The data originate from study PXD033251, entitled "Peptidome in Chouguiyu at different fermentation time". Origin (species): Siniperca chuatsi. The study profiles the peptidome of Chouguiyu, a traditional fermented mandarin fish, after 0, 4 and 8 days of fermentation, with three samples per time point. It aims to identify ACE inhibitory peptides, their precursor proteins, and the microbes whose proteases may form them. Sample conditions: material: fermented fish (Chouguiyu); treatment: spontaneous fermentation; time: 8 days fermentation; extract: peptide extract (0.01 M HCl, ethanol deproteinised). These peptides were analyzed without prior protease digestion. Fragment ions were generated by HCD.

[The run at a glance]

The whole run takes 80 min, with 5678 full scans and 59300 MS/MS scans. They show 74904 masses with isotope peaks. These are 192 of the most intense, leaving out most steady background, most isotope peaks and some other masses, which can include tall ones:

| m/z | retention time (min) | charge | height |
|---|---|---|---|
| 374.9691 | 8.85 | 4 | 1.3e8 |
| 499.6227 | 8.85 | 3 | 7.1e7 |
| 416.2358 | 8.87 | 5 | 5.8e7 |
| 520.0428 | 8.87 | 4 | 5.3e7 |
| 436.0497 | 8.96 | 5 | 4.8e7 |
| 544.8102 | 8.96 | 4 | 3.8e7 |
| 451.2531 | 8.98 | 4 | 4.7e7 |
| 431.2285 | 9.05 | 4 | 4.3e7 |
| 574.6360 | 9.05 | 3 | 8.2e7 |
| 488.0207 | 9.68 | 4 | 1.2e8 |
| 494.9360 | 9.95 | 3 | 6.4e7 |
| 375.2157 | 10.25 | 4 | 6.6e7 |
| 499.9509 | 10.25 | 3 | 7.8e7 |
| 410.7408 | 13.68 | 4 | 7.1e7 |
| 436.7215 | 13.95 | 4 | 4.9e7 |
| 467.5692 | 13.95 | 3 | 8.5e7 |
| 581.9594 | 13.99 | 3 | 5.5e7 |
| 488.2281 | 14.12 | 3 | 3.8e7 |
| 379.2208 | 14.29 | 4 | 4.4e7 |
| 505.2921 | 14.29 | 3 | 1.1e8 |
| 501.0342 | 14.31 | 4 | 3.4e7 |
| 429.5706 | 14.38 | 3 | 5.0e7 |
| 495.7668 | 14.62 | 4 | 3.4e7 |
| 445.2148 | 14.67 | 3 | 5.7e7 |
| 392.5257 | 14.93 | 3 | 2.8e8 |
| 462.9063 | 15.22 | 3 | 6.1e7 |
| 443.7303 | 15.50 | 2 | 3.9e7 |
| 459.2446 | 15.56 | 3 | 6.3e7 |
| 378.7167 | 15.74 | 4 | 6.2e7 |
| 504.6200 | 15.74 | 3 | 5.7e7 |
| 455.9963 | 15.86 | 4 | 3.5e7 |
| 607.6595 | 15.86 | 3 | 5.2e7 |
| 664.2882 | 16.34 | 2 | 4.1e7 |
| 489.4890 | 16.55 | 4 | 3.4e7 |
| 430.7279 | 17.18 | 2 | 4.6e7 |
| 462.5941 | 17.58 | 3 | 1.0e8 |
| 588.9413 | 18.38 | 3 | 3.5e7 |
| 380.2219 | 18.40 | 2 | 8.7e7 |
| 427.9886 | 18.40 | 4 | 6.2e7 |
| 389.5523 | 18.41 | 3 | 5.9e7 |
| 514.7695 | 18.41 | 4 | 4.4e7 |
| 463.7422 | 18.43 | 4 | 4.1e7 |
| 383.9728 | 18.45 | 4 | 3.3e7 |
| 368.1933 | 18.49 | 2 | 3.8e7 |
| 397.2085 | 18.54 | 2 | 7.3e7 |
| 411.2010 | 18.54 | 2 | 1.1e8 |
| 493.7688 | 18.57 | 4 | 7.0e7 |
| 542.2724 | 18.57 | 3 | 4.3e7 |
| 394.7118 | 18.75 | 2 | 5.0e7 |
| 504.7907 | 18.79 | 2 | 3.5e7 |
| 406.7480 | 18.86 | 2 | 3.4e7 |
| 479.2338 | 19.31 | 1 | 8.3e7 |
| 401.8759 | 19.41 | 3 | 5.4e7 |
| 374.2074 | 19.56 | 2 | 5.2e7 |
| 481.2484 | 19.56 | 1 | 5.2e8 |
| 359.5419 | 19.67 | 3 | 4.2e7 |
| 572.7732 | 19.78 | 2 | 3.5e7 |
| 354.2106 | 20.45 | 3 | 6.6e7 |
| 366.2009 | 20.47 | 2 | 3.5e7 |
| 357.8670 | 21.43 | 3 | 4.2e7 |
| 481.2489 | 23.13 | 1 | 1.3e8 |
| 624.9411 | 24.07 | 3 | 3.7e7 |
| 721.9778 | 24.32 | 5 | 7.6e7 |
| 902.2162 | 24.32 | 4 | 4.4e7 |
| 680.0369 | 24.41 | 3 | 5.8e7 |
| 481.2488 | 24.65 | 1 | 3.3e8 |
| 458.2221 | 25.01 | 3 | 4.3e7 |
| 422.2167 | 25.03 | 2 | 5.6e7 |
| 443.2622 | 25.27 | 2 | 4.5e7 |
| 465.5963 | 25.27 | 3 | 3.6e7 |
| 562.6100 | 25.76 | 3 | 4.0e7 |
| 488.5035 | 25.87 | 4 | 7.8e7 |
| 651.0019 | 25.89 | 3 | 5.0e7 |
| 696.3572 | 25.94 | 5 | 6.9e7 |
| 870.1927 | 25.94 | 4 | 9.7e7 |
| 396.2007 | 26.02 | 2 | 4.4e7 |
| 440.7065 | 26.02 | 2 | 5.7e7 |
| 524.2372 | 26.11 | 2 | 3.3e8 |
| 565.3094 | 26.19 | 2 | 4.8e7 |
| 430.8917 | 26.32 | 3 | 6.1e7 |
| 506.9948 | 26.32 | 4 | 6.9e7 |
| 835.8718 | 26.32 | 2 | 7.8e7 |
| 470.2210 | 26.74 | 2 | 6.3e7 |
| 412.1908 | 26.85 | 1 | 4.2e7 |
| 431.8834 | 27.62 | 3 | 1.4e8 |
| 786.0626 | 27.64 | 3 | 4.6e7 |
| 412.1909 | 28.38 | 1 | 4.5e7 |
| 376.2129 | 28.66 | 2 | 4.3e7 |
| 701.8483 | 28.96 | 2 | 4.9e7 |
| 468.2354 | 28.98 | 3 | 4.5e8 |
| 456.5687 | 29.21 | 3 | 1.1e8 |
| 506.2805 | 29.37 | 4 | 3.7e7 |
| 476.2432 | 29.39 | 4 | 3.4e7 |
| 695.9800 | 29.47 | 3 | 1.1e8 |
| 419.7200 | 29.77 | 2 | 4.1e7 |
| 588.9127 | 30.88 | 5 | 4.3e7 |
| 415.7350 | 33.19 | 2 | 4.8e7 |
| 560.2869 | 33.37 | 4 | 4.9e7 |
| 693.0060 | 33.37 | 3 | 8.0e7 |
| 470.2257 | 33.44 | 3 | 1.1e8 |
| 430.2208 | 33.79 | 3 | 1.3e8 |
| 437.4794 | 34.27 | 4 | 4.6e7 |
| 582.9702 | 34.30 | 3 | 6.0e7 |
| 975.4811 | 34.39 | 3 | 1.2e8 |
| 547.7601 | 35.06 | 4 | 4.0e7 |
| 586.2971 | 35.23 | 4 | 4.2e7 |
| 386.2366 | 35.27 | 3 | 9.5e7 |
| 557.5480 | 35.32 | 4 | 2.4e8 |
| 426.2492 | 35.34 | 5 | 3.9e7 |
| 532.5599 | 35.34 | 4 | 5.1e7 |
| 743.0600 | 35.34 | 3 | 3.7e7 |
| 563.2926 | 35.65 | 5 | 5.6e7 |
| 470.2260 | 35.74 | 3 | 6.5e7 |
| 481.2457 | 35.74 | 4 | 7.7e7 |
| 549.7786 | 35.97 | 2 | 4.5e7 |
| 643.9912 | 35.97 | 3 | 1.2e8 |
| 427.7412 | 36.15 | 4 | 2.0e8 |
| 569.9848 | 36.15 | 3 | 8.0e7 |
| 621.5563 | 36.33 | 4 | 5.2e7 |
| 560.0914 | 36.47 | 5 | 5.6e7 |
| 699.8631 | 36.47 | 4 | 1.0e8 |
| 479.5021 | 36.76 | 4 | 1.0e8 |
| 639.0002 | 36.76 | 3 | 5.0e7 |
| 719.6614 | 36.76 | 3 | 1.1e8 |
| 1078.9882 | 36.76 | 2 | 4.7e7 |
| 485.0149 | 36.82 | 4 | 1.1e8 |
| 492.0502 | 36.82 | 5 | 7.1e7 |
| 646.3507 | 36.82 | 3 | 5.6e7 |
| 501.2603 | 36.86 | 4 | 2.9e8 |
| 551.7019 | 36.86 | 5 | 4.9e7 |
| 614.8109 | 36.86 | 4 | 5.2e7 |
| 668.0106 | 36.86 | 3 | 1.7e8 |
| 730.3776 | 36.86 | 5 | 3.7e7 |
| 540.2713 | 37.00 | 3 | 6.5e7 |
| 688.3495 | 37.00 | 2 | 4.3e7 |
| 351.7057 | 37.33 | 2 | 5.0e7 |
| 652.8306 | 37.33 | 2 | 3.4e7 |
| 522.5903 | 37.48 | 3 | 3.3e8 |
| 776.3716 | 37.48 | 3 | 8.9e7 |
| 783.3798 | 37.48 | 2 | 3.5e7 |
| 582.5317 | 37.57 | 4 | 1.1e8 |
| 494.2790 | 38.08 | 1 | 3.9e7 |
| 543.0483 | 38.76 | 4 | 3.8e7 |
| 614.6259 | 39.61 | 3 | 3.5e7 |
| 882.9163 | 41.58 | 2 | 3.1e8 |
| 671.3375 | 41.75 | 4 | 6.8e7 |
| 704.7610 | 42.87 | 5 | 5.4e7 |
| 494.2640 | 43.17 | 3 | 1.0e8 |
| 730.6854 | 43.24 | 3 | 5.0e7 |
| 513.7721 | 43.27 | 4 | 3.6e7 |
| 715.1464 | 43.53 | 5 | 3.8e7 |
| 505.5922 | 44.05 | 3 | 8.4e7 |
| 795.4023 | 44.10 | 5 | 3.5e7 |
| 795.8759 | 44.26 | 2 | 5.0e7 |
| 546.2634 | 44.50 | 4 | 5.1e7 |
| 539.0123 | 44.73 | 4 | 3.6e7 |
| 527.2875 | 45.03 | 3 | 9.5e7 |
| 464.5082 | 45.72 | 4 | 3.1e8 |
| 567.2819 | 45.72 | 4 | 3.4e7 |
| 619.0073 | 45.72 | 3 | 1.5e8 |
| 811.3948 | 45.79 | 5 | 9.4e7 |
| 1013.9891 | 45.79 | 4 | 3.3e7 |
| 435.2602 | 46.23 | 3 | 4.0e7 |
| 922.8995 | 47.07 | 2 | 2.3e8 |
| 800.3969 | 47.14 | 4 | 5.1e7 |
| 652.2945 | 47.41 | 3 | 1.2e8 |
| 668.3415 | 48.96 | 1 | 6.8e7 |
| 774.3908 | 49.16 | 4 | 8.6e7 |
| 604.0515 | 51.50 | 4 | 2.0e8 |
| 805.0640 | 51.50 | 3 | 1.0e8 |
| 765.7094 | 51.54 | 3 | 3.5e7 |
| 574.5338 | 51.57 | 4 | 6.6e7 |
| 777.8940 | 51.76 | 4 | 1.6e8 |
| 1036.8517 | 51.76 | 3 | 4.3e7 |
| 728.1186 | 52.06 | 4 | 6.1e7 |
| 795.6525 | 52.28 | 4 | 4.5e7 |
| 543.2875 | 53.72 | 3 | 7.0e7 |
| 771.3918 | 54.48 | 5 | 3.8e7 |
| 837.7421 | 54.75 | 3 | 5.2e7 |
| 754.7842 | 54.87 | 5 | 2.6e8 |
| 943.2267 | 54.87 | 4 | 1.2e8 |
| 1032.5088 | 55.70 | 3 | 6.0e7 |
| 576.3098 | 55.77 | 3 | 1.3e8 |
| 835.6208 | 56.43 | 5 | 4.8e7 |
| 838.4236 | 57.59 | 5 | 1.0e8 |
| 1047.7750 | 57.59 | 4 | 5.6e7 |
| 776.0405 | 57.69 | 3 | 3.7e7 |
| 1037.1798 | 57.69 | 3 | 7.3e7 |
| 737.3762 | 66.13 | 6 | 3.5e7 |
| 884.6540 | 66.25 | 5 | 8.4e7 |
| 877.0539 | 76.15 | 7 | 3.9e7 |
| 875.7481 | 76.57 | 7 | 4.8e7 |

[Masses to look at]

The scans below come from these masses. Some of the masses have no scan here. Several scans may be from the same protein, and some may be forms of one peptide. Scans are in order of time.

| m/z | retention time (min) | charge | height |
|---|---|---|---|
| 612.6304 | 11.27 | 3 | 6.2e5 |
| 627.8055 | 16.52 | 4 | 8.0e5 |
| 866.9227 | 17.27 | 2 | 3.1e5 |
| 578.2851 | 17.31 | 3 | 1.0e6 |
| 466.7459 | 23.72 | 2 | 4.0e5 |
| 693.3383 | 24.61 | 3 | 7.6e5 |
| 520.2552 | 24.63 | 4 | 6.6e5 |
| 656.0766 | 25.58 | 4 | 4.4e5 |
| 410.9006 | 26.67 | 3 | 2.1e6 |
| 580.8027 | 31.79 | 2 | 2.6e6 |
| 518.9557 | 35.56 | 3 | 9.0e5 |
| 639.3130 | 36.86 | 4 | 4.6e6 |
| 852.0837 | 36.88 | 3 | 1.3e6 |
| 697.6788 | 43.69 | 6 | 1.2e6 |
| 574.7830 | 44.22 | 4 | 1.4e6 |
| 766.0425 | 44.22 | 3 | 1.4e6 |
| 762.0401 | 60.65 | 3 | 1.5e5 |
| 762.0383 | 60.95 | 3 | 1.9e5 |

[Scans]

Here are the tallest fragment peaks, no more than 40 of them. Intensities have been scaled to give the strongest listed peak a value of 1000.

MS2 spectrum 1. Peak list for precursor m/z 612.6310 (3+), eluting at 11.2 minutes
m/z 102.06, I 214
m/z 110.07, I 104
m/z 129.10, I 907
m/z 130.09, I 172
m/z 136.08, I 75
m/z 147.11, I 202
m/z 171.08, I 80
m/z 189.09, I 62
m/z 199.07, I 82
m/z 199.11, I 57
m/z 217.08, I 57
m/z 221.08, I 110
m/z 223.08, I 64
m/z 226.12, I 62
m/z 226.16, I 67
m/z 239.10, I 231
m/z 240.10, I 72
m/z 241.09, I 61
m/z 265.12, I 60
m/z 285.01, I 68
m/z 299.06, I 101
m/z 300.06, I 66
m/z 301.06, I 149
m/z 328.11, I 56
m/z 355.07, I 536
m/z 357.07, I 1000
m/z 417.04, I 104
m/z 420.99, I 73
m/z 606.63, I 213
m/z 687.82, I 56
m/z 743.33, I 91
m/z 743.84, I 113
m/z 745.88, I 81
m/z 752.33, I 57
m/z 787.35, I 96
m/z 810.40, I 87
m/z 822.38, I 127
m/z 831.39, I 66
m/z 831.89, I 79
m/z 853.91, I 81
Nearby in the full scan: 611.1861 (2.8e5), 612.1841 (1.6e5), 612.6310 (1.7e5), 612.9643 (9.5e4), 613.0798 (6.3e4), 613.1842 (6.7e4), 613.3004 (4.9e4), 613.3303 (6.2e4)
Ions assigned:
- 102.06: a(1)
- 129.10: y(1)-H2O
- 130.09: y(1)-NH3
- 147.11: y(1)
- 189.09: a(2)
- 199.07: b(2)-H2O
- 217.08: b(2)
- 328.11: b(3)-H2O
- 606.63: precursor-H2O+++
- 687.82: y(12)-NH3++
- 743.33: b(13)-H2O++
- 743.84: b(13)-NH3++
- 745.88: y(13)++
- 752.33: b(13)++
- 787.35: b(14)-NH3++
- 810.40: y(14)++
- 853.91: y(15)++
Matches:
1) ESEVEAEQRRSSDSVK, 90%
From: a variant or close relative of Fast skeletal muscle myosin heavy chain isoform 3 (G0YU50, Siniperca chuatsi)

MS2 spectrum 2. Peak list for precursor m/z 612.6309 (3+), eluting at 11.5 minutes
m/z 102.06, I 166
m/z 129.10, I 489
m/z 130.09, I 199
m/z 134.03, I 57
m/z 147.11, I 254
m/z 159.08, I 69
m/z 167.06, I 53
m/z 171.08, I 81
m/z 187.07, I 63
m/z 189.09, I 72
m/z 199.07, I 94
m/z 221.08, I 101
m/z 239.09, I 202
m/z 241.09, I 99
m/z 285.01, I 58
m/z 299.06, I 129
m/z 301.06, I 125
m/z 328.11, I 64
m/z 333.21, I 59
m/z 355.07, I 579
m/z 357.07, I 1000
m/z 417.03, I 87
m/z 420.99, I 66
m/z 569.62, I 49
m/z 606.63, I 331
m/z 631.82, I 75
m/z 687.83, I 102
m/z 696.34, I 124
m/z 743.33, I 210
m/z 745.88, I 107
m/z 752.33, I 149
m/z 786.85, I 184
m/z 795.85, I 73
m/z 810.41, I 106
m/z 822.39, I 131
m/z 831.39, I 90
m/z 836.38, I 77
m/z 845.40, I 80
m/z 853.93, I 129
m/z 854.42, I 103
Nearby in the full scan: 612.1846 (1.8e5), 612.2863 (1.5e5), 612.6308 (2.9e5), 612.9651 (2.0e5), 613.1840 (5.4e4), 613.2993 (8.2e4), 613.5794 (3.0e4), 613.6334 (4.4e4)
The same precursor as scan 1 and at about the same time. The peaks in common include that scan's b(13)++, y(1), y(13)++, y(14)++ and y(15)++.
Ions assigned:
- 102.06: a(1)
- 129.10: y(1)-H2O
- 130.09: y(1)-NH3
- 147.11: y(1)
- 189.09: a(2)
- 199.07: b(2)-H2O
- 328.11: b(3)-H2O
- 333.21: y(3)
- 569.62: y(15)+++
- 606.63: precursor-H2O+++
- 631.82: y(11)++
- 687.83: y(12)-NH3++
- 696.34: y(12)++
- 743.33: b(13)-H2O++
- 745.88: y(13)++
- 752.33: b(13)++
- 786.85: b(14)-H2O++
- 795.85: b(14)++
- 810.41: y(14)++
- 836.38: b(15)-H2O++
- 845.40: b(15)++
- 853.93: y(15)++
Matches:
1) ESEVEAEQRRSSDSVK, 99%
From: a variant or close relative of Fast skeletal muscle myosin heavy chain isoform 3 (G0YU50, Siniperca chuatsi)

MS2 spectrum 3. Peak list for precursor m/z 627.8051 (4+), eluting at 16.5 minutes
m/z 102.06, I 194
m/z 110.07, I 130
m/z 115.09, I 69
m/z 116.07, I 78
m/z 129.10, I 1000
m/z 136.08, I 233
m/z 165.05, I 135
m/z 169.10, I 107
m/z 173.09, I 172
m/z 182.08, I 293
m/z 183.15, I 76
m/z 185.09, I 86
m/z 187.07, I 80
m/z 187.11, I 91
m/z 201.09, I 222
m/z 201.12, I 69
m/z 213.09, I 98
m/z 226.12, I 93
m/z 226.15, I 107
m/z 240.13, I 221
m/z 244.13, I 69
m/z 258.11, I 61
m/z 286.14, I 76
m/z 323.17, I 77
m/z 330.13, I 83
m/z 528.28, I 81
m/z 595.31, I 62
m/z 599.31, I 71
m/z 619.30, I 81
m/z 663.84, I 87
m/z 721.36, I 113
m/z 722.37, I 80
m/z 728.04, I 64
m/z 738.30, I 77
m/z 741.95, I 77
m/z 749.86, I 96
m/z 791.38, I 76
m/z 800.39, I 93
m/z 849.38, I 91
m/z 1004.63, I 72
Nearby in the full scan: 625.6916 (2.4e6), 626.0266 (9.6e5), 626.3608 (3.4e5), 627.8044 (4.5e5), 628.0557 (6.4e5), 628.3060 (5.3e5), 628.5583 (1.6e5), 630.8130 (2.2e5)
Ions assigned:
- 102.06: Imm-E
- 136.08: Imm-Y
- 182.08: y(1)
- 240.13: b(2)-NH3
- 528.28: b(8)++
- 595.31: y(5)
- 663.84: b(11)++
- 721.36: b(12)++
- 749.86: b(13)++
- 791.38: b(14)-H2O++
- 800.39: b(14)++
Matches:
1) KQKQREEQAEADGTENADKVAY, 90%
From: a variant or close relative of Fast skeletal muscle myosin heavy chain isoform 3 (G0YU50, Siniperca chuatsi)

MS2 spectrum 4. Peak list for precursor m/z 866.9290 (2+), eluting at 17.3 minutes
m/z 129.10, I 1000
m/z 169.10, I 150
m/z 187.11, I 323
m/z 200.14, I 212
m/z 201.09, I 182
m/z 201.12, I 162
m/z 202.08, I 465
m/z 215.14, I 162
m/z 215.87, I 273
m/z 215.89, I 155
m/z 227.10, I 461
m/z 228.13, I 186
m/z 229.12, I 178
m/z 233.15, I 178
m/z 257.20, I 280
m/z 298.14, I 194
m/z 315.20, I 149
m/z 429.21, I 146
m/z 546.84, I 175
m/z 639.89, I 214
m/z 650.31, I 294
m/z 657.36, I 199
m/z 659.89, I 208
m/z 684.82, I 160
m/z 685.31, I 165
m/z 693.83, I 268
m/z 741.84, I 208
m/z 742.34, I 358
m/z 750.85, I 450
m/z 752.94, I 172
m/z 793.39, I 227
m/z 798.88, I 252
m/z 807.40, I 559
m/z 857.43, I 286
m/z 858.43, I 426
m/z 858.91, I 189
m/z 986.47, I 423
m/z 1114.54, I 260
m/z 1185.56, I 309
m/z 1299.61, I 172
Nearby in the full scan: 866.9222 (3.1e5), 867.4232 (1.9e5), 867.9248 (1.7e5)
Ions assigned:
- 200.14: internal KA
- 201.09: internal AE
- 202.08: internal NS
- 215.14: y(2)-H2O
- 228.13: internal NL
- 233.15: y(2)
- 257.20: b(2)
- 429.21: internal NSNL
- 650.31: b(12)++
- 657.36: b(6)
- 684.82: b(13)-H2O++
- 685.31: b(13)-NH3++
- 693.83: b(13)++
- 741.84: b(14)-H2O++
- 742.34: b(14)-NH3++
- 750.85: b(14)++
- 798.88: b(15)-NH3++
- 807.40: b(15)++
- 857.43: b(8)
- 986.47: b(9)
- 1114.54: b(10)
- 1185.56: b(11)
- 1299.61: b(12)
Matches:
1) KKAAEEAEEQANSNLT, 90%
From: a variant or close relative of Fast skeletal muscle myosin heavy chain isoform 3 (G0YU50, Siniperca chuatsi)

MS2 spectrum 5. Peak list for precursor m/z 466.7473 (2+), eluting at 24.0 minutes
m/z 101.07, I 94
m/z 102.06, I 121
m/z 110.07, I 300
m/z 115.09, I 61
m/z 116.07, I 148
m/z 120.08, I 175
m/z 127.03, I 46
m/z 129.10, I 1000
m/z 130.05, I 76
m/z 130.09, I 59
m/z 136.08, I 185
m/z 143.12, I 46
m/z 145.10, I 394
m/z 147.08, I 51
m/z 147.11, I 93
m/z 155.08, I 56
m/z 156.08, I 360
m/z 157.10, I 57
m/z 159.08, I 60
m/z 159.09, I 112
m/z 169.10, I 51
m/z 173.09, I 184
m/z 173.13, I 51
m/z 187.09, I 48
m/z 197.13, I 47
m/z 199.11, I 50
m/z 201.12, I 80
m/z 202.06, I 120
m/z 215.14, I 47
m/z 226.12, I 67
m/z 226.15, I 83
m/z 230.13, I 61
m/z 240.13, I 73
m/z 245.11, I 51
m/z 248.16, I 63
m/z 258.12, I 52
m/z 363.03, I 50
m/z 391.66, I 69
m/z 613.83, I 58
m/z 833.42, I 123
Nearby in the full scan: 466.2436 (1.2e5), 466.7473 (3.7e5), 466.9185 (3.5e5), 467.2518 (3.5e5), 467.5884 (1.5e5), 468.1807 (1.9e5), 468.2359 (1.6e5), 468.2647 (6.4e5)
Ions assigned:
- 102.06: Imm-E
- 129.10: a(2)
- 130.09: y(1)-NH3
- 147.11: y(1)
- 157.10: b(2)
- 159.09: Imm-W
- 248.16: y(2)
- 833.42: y(7)
Matches:
1) VGNEWVTK, 85%
From: a variant or close relative of Fast skeletal muscle myosin heavy chain isoform 3 (G0YU50, Siniperca chuatsi)

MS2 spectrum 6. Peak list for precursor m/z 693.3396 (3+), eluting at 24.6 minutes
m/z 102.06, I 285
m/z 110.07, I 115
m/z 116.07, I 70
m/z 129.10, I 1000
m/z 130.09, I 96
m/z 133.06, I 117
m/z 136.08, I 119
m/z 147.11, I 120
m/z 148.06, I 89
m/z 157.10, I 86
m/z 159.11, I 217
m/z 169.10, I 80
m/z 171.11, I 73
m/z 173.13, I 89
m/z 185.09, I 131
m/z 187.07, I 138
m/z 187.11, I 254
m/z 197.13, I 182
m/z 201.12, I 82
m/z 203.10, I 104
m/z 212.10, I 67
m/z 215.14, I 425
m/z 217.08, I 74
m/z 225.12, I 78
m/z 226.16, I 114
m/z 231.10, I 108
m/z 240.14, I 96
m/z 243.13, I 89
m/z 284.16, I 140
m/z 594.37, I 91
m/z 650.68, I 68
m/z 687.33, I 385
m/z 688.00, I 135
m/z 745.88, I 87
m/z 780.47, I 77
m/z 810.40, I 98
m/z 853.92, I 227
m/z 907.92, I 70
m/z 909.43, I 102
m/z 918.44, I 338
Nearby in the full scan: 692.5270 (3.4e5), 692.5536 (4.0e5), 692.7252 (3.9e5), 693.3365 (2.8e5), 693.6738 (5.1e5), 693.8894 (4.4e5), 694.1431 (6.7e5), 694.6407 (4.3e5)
Relative to scan 1, this peptide measures about 242.13 Da heavier. Recurring here: that scan's y(1), y(13)++, y(14)++ and y(15)++.
Ions assigned:
- 102.06: a(1)
- 129.10: y(1)-H2O
- 130.09: y(1)-NH3
- 147.11: y(1)
- 215.14: a(2)
- 225.12: b(2)-H2O
- 243.13: b(2)
- 687.33: precursor-H2O+++
- 745.88: y(13)++
- 810.40: y(14)++
- 853.92: y(15)++
- 907.92: b(16)-H2O++
- 909.43: y(16)-H2O++
- 918.44: y(16)++
Matches:
1) ELESEVEAEQRRSSDSVK, 90%
From: a variant or close relative of Fast skeletal muscle myosin heavy chain isoform 3 (G0YU50, Siniperca chuatsi)

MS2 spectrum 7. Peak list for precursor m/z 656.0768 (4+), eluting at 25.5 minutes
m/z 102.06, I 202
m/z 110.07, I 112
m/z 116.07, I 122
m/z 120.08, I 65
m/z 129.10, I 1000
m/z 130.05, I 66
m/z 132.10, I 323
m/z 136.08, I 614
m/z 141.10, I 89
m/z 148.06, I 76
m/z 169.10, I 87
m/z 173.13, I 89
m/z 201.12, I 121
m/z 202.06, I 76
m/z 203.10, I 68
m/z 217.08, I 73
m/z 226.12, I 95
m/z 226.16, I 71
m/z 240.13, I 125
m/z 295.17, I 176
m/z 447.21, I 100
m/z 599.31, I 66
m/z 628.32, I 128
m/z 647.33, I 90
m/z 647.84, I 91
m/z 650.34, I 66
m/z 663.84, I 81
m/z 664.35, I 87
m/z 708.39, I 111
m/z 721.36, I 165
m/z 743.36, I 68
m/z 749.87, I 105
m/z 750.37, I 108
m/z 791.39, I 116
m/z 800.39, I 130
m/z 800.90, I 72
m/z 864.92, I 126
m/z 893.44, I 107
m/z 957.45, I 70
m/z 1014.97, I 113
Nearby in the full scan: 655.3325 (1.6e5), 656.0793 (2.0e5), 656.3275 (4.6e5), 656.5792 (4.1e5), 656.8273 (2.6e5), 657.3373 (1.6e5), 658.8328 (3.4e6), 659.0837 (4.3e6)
Against scan 3, this peptide measures about 113.09 Da heavier. Recurring here: scan 3's b(11)++, b(12)++, b(13)++ and b(14)++. Moved by the same mass: scan 3's y(1) to 295.17 (y(2) here), y(5) to 708.39 (y(6) here).
Ions assigned:
- 102.06: Imm-E
- 120.08: b(2)-H2O++
- 132.10: y(1)
- 136.08: Imm-Y
- 240.13: b(2)-NH3
- 295.17: y(2)
- 628.32: b(10)++
- 663.84: b(11)++
- 664.35: b(11)++ M+1
- 708.39: y(6)
- 721.36: b(12)++
- 749.87: b(13)++
- 750.37: b(13)++ M+1
- 791.39: b(14)-H2O++
- 800.39: b(14)++
- 864.92: b(15)++
- 957.45: b(17)++
- 1014.97: b(18)++
Matches:
1) KQKQREEQAEADGTENADKVAYL, 90%
From: a variant or close relative of Fast skeletal muscle myosin heavy chain isoform 3 (G0YU50, Siniperca chuatsi)

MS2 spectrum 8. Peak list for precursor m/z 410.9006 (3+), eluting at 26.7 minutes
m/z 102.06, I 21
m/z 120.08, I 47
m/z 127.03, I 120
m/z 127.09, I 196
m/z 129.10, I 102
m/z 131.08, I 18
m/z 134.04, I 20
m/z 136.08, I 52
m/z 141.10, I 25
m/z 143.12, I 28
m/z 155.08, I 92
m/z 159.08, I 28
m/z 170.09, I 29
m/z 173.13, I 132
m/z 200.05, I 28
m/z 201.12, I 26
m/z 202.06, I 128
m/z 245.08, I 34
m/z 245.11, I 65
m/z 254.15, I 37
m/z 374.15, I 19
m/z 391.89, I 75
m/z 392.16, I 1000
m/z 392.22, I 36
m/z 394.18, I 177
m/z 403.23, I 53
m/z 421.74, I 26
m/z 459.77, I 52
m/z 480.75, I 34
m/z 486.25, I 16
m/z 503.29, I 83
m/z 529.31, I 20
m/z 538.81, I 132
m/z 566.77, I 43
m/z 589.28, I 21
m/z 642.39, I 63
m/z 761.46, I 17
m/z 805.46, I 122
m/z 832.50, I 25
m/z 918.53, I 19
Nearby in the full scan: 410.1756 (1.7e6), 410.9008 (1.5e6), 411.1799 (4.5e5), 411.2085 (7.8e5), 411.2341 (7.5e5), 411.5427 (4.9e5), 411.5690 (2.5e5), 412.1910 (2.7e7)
Ions assigned: none made
Matches: none found

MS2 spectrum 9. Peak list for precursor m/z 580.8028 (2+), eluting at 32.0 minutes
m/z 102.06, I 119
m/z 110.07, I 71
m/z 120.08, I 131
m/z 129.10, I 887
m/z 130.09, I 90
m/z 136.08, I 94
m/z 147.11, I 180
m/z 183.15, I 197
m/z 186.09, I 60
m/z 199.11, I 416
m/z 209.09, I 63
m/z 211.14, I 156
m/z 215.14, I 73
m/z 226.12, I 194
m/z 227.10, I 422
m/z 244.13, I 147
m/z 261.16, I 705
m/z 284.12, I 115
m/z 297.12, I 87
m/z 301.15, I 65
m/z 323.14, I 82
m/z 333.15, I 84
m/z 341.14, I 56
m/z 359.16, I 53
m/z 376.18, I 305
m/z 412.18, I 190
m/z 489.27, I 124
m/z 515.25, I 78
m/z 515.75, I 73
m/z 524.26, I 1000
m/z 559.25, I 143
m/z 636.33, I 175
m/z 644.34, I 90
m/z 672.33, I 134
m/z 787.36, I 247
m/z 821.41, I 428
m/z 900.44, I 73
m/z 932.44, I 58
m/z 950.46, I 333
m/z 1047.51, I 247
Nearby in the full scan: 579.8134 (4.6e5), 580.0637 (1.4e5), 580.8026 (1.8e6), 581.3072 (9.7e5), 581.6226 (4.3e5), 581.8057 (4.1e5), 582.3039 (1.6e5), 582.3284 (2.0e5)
Ions assigned:
- 102.06: Imm-E
- 120.08: Imm-F
- 129.10: y(1)-H2O
- 130.09: y(1)-NH3
- 147.11: y(1)
- 183.15: a(2)
- 186.09: internal GQ
- 199.11: internal PE-CO
- 209.09: internal PE-H2O
- 211.14: b(2)
- 227.10: internal PE
- 244.13: y(2)-NH3
- 261.16: y(2)
- 284.12: internal PEG
- 333.15: internal GQF
- 359.16: y(3)-NH3
- 376.18: y(3)
- 412.18: internal PEGQ
- 489.27: y(4)
- 515.25: y(9)-H2O++
- 515.75: y(9)-NH3++
- 524.26: y(9)++
- 559.25: internal PEGQF
- 636.33: y(5)
- 644.34: a(6)
- 672.33: b(6)
- 821.41: y(7)
- 900.44: b(8)
- 932.44: y(8)-H2O
- 950.46: y(8)
- 1047.51: y(9)
Matches:
1) IPEGQFIDNK, 99%
From: a variant or close relative of Fast skeletal muscle myosin heavy chain isoform 3 (G0YU50, Siniperca chuatsi)

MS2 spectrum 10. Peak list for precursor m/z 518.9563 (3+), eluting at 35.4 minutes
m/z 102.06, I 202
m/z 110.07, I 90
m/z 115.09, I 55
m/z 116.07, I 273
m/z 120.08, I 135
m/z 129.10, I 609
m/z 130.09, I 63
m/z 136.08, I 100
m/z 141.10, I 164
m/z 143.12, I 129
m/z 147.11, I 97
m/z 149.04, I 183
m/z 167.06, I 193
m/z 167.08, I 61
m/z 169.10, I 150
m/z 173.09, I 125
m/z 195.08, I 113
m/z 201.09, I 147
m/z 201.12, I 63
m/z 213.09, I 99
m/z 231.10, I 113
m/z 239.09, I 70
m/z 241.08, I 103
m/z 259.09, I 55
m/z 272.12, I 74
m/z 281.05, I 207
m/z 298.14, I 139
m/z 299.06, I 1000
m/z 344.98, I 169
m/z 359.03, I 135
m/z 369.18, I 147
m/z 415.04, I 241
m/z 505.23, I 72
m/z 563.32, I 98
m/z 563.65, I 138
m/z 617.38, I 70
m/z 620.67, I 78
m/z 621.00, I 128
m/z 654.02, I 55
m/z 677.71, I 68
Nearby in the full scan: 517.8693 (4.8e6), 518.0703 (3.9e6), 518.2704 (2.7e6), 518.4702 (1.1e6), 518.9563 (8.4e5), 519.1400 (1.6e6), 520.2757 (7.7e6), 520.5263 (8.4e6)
Ions assigned:
- 102.06: Imm-E
- 116.07: y(1)
- 129.10: b(2)++
- 213.09: y(2)-NH3
Matches:
1) KKGTLEDQIIQANP, 60%
From: a variant or close relative of Fast skeletal muscle myosin heavy chain isoform 3 (G0YU50, Siniperca chuatsi), if the peptide is right

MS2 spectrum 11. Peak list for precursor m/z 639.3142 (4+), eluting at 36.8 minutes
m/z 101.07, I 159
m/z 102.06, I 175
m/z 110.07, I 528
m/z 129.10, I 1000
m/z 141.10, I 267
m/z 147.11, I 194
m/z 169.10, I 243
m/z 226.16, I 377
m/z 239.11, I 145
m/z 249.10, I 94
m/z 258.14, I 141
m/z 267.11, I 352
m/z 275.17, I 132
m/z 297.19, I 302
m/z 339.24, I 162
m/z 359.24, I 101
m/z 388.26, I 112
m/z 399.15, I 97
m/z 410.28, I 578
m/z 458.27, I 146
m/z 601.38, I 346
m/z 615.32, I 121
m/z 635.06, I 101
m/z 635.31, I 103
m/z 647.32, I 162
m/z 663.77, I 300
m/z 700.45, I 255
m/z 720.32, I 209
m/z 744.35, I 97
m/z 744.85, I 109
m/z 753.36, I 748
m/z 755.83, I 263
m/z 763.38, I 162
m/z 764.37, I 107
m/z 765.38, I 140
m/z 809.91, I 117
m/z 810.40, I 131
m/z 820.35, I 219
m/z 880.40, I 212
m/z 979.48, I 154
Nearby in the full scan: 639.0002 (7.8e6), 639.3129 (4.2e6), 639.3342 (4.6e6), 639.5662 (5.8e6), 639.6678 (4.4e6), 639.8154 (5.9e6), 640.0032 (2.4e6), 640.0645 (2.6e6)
Ions assigned:
- 101.07: Imm-Q
- 102.06: Imm-E
- 110.07: Imm-H
- 239.11: a(2)
- 249.10: b(2)-H2O
- 267.11: b(2)
- 359.24: y(3)
- 458.27: y(8)++
- 601.38: y(5)
- 635.06: precursor-NH3++++
- 635.31: precursor-NH3++++ M+1
- 663.77: b(11)++
- 700.45: y(6)
- 720.32: b(12)++
- 755.83: b(13)++
- 763.38: y(20)+++
- 820.35: b(14)++
Matches:
1) HEMEEAQERADIAESQVNKLRA, 90%
From: a variant or close relative of Fast skeletal muscle myosin heavy chain isoform 3 (G0YU50, Siniperca chuatsi)

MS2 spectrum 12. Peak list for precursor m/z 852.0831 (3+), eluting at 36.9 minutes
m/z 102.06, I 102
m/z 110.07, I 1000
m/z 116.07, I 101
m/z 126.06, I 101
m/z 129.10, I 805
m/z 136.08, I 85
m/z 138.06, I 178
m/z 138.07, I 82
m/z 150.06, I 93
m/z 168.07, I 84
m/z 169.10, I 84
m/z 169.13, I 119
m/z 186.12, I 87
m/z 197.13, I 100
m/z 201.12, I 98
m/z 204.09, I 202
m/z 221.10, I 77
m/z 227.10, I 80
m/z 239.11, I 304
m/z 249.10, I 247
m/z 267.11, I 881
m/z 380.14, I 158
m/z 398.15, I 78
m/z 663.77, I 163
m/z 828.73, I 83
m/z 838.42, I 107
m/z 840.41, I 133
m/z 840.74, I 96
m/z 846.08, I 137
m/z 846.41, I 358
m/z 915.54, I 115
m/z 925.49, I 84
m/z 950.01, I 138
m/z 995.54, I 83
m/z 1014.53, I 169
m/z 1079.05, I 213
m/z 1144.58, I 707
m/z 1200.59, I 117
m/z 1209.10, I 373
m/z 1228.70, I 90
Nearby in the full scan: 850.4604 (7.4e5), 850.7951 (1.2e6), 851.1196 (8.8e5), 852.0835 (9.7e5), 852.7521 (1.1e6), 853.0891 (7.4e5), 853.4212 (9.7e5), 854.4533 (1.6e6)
Ions assigned:
- 102.06: Imm-E
- 110.07: Imm-H
- 239.11: a(2)
- 249.10: b(2)-H2O
- 267.11: b(2)
- 380.14: b(3)-H2O
- 398.15: b(3)
- 663.77: b(11)++
- 846.08: precursor-H2O+++
- 846.41: precursor-NH3+++
- 915.54: y(8)
- 950.01: y(17)++
- 1014.53: y(18)++
- 1079.05: y(19)++
- 1144.58: y(20)++
- 1200.59: y(21)-NH3++
- 1209.10: y(21)++
- 1228.70: y(11)
Matches:
1) HEMEEAQERADIAESQVNKLRA, 90%
From: a variant or close relative of Fast skeletal muscle myosin heavy chain isoform 3 (G0YU50, Siniperca chuatsi)

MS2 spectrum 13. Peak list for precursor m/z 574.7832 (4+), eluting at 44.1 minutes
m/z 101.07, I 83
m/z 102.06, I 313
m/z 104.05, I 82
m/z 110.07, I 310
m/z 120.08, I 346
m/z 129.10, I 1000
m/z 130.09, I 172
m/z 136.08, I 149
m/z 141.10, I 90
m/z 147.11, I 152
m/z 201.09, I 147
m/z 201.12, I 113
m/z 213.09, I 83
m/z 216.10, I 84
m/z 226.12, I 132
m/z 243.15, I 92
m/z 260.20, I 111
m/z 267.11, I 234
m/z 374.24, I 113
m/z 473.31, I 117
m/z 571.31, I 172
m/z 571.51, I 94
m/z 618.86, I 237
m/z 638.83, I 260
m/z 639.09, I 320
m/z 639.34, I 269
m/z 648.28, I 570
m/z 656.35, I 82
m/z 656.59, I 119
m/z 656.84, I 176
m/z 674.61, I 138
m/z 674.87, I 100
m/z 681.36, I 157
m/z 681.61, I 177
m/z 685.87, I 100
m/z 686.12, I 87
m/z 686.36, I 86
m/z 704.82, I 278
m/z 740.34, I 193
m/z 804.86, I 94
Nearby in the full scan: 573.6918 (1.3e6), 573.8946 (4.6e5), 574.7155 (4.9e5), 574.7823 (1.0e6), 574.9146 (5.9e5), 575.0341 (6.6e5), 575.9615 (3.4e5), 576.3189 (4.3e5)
Ions assigned:
- 101.07: Imm-Q
- 102.06: Imm-E
- 110.07: Imm-H
- 260.20: y(2)
- 267.11: b(2)
- 374.24: y(3)
- 473.31: y(4)
- 648.28: b(11)++
- 704.82: b(12)++
- 740.34: b(13)++
- 804.86: b(14)++
Matches:
1) HELDEAEERADIAESQVNKL, 90%
From: a variant or close relative of Fast skeletal muscle myosin heavy chain isoform 3 (G0YU50, Siniperca chuatsi)

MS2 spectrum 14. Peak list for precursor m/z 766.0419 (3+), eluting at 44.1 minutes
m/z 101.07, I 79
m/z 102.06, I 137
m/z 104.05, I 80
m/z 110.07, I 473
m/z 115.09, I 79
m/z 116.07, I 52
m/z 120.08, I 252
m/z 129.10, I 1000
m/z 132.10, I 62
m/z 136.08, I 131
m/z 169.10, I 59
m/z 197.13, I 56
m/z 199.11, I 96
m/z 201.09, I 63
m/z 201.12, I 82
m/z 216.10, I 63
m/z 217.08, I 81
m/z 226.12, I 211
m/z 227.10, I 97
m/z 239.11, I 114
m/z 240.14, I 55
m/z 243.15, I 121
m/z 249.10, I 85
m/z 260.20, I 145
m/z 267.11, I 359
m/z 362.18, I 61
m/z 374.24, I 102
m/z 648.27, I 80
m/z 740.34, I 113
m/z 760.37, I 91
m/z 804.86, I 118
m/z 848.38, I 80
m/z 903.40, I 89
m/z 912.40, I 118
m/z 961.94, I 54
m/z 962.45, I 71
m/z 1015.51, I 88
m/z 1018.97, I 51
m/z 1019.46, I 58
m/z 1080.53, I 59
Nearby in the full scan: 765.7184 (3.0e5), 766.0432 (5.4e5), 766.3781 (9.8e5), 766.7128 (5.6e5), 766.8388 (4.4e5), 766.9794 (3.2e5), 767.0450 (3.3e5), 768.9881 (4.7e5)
The same neutral mass as scan 13, in a different charge state and at about the same time. The peaks in common include that scan's b(2), b(11)++, b(13)++, b(14)++, y(2) and y(3).
Ions assigned:
- 101.07: Imm-Q
- 102.06: Imm-E
- 110.07: Imm-H
- 132.10: y(1)
- 201.09: internal EA
- 216.10: internal SQ
- 217.08: internal ES
- 239.11: a(2)
- 243.15: internal NK
- 249.10: b(2)-H2O
- 260.20: y(2)
- 267.11: b(2)
- 362.18: b(3)-H2O
- 374.24: y(3)
- 648.27: b(11)++
- 740.34: b(13)++
- 760.37: precursor-NH3+++
- 804.86: b(14)++
- 848.38: b(15)++
- 903.40: b(16)-H2O++
- 912.40: b(16)++
- 961.94: b(17)++
- 962.45: b(17)++ M+1
- 1015.51: y(18)++
Matches:
1) HELDEAEERADIAESQVNKL, 90%
From: a variant or close relative of Fast skeletal muscle myosin heavy chain isoform 3 (G0YU50, Siniperca chuatsi)

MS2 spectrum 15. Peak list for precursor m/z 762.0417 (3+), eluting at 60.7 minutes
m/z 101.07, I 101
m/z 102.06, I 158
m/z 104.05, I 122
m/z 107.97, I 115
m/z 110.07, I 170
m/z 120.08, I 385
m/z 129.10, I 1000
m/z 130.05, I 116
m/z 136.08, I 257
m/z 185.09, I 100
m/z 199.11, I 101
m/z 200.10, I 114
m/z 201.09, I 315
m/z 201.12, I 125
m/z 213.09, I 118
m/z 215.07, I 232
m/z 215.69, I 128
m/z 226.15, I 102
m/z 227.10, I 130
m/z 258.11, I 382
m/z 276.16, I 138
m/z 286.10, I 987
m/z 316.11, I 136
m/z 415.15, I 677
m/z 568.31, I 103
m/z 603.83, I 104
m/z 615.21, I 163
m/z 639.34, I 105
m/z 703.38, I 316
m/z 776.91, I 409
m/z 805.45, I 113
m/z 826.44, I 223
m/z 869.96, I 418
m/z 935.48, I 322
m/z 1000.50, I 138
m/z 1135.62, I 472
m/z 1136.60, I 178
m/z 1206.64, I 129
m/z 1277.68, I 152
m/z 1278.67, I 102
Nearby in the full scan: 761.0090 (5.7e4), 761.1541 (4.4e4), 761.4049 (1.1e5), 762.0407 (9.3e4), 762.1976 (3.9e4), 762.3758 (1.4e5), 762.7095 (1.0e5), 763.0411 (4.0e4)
Ions assigned:
- 102.06: Imm-E
- 104.05: Imm-M
- 120.08: Imm-F
- 130.05: y(1)-H2O
- 136.08: Imm-Y
- 200.10: internal GAA
- 201.09: internal AE
- 215.07: b(2)
- 258.11: a(3)
- 276.16: y(2)
- 286.10: b(3)
- 316.11: internal DAE
- 415.15: b(4)
- 568.31: y(9)++
- 603.83: y(10)++
- 615.21: b(6)-H2O
- 639.34: y(11)++
- 703.38: y(13)++
- 776.91: y(14)++
- 826.44: y(15)++
- 869.96: y(16)++
- 935.48: y(17)++
- 1135.62: y(9)
- 1206.64: y(10)
- 1277.68: y(11)
Matches:
1) (ac)-GDAEMSVFGAAAPYLRKSDKE, 90%
From: a variant or close relative of Fast skeletal muscle myosin heavy chain isoform 3 (G0YU50, Siniperca chuatsi)

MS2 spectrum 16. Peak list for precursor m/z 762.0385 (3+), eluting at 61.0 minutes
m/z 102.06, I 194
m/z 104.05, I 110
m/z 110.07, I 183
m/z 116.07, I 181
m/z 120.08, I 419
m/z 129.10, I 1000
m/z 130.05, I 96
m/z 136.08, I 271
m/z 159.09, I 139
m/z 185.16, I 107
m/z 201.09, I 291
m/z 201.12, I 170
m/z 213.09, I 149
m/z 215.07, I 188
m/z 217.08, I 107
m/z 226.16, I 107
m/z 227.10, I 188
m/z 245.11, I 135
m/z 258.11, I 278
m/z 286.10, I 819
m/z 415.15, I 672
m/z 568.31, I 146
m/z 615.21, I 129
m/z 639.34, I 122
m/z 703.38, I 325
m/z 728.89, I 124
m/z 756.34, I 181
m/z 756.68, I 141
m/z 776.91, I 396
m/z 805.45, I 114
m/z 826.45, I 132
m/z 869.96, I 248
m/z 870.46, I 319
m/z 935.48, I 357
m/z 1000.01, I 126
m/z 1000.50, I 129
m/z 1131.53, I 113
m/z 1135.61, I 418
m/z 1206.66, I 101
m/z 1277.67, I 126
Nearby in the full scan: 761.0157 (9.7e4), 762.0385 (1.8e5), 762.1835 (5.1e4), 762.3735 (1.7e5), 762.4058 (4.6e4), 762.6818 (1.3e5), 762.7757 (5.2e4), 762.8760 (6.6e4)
The same precursor as scan 15 and at about the same time. Shared peaks include scan 15's y(10), y(11), y(11)++, y(13)++, y(14)++, y(15)++, y(16)++ and y(17)++.
Ions assigned:
- 102.06: Imm-E
- 104.05: Imm-M
- 120.08: Imm-F
- 130.05: y(1)-H2O
- 136.08: Imm-Y
- 201.09: internal AE
- 215.07: b(2)
- 258.11: a(3)
- 286.10: b(3)
- 415.15: b(4)
- 568.31: y(9)++
- 615.21: b(6)-H2O
- 639.34: y(11)++
- 703.38: y(13)++
- 776.91: y(14)++
- 826.45: y(15)++
- 869.96: y(16)++
- 870.46: y(16)++ M+1
- 935.48: y(17)++
- 1000.01: y(18)++
- 1135.61: y(9)
- 1206.66: y(10)
- 1277.67: y(11)
Matches:
1) (ac)-GDAEMSVFGAAAPYLRKSDKE, 99%
From: a variant or close relative of Fast skeletal muscle myosin heavy chain isoform 3 (G0YU50, Siniperca chuatsi)

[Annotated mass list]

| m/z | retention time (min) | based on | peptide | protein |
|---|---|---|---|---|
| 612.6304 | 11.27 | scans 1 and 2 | ESEVEAEQRRSSDSVK | a variant or close relative of Fast skeletal muscle myosin heavy chain isoform 3 (G0YU50) |
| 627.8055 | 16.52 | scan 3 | KQKQREEQAEADGTENADKVAY | a variant or close relative of Fast skeletal muscle myosin heavy chain isoform 3 (G0YU50) |
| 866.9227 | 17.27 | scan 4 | KKAAEEAEEQANSNLT | a variant or close relative of Fast skeletal muscle myosin heavy chain isoform 3 (G0YU50) |
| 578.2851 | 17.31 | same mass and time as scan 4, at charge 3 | KKAAEEAEEQANSNLT | a variant or close relative of Fast skeletal muscle myosin heavy chain isoform 3 (G0YU50) |
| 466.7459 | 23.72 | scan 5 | VGNEWVTK | a variant or close relative of Fast skeletal muscle myosin heavy chain isoform 3 (G0YU50) |
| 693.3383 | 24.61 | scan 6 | ELESEVEAEQRRSSDSVK | a variant or close relative of Fast skeletal muscle myosin heavy chain isoform 3 (G0YU50) |
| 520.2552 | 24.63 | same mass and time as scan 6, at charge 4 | ELESEVEAEQRRSSDSVK | a variant or close relative of Fast skeletal muscle myosin heavy chain isoform 3 (G0YU50) |
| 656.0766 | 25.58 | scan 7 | KQKQREEQAEADGTENADKVAYL | a variant or close relative of Fast skeletal muscle myosin heavy chain isoform 3 (G0YU50) |
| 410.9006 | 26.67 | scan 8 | not assigned | - |
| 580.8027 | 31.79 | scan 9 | IPEGQFIDNK | a variant or close relative of Fast skeletal muscle myosin heavy chain isoform 3 (G0YU50) |
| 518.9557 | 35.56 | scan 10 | KKGTLEDQIIQANP (uncertain) | a variant or close relative of Fast skeletal muscle myosin heavy chain isoform 3 (G0YU50), if the peptide is right |
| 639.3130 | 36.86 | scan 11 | HEMEEAQERADIAESQVNKLRA | a variant or close relative of Fast skeletal muscle myosin heavy chain isoform 3 (G0YU50) |
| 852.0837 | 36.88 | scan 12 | HEMEEAQERADIAESQVNKLRA | a variant or close relative of Fast skeletal muscle myosin heavy chain isoform 3 (G0YU50) |
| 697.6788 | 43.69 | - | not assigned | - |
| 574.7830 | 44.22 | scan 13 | HELDEAEERADIAESQVNKL | a variant or close relative of Fast skeletal muscle myosin heavy chain isoform 3 (G0YU50) |
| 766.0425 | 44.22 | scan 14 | HELDEAEERADIAESQVNKL | a variant or close relative of Fast skeletal muscle myosin heavy chain isoform 3 (G0YU50) |
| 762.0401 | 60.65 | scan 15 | (ac)-GDAEMSVFGAAAPYLRKSDKE | a variant or close relative of Fast skeletal muscle myosin heavy chain isoform 3 (G0YU50) |
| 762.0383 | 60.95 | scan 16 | (ac)-GDAEMSVFGAAAPYLRKSDKE | a variant or close relative of Fast skeletal muscle myosin heavy chain isoform 3 (G0YU50) |

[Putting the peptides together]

- Scans 1, 2, 3, 4, 5, 6, 7, 9, 11, 12, 13, 14, 15 and 16: 10 peptides of Fast skeletal muscle myosin heavy chain isoform 3 (G0YU50, Siniperca chuatsi) or of its close relatives. Scan 10 may belong here too.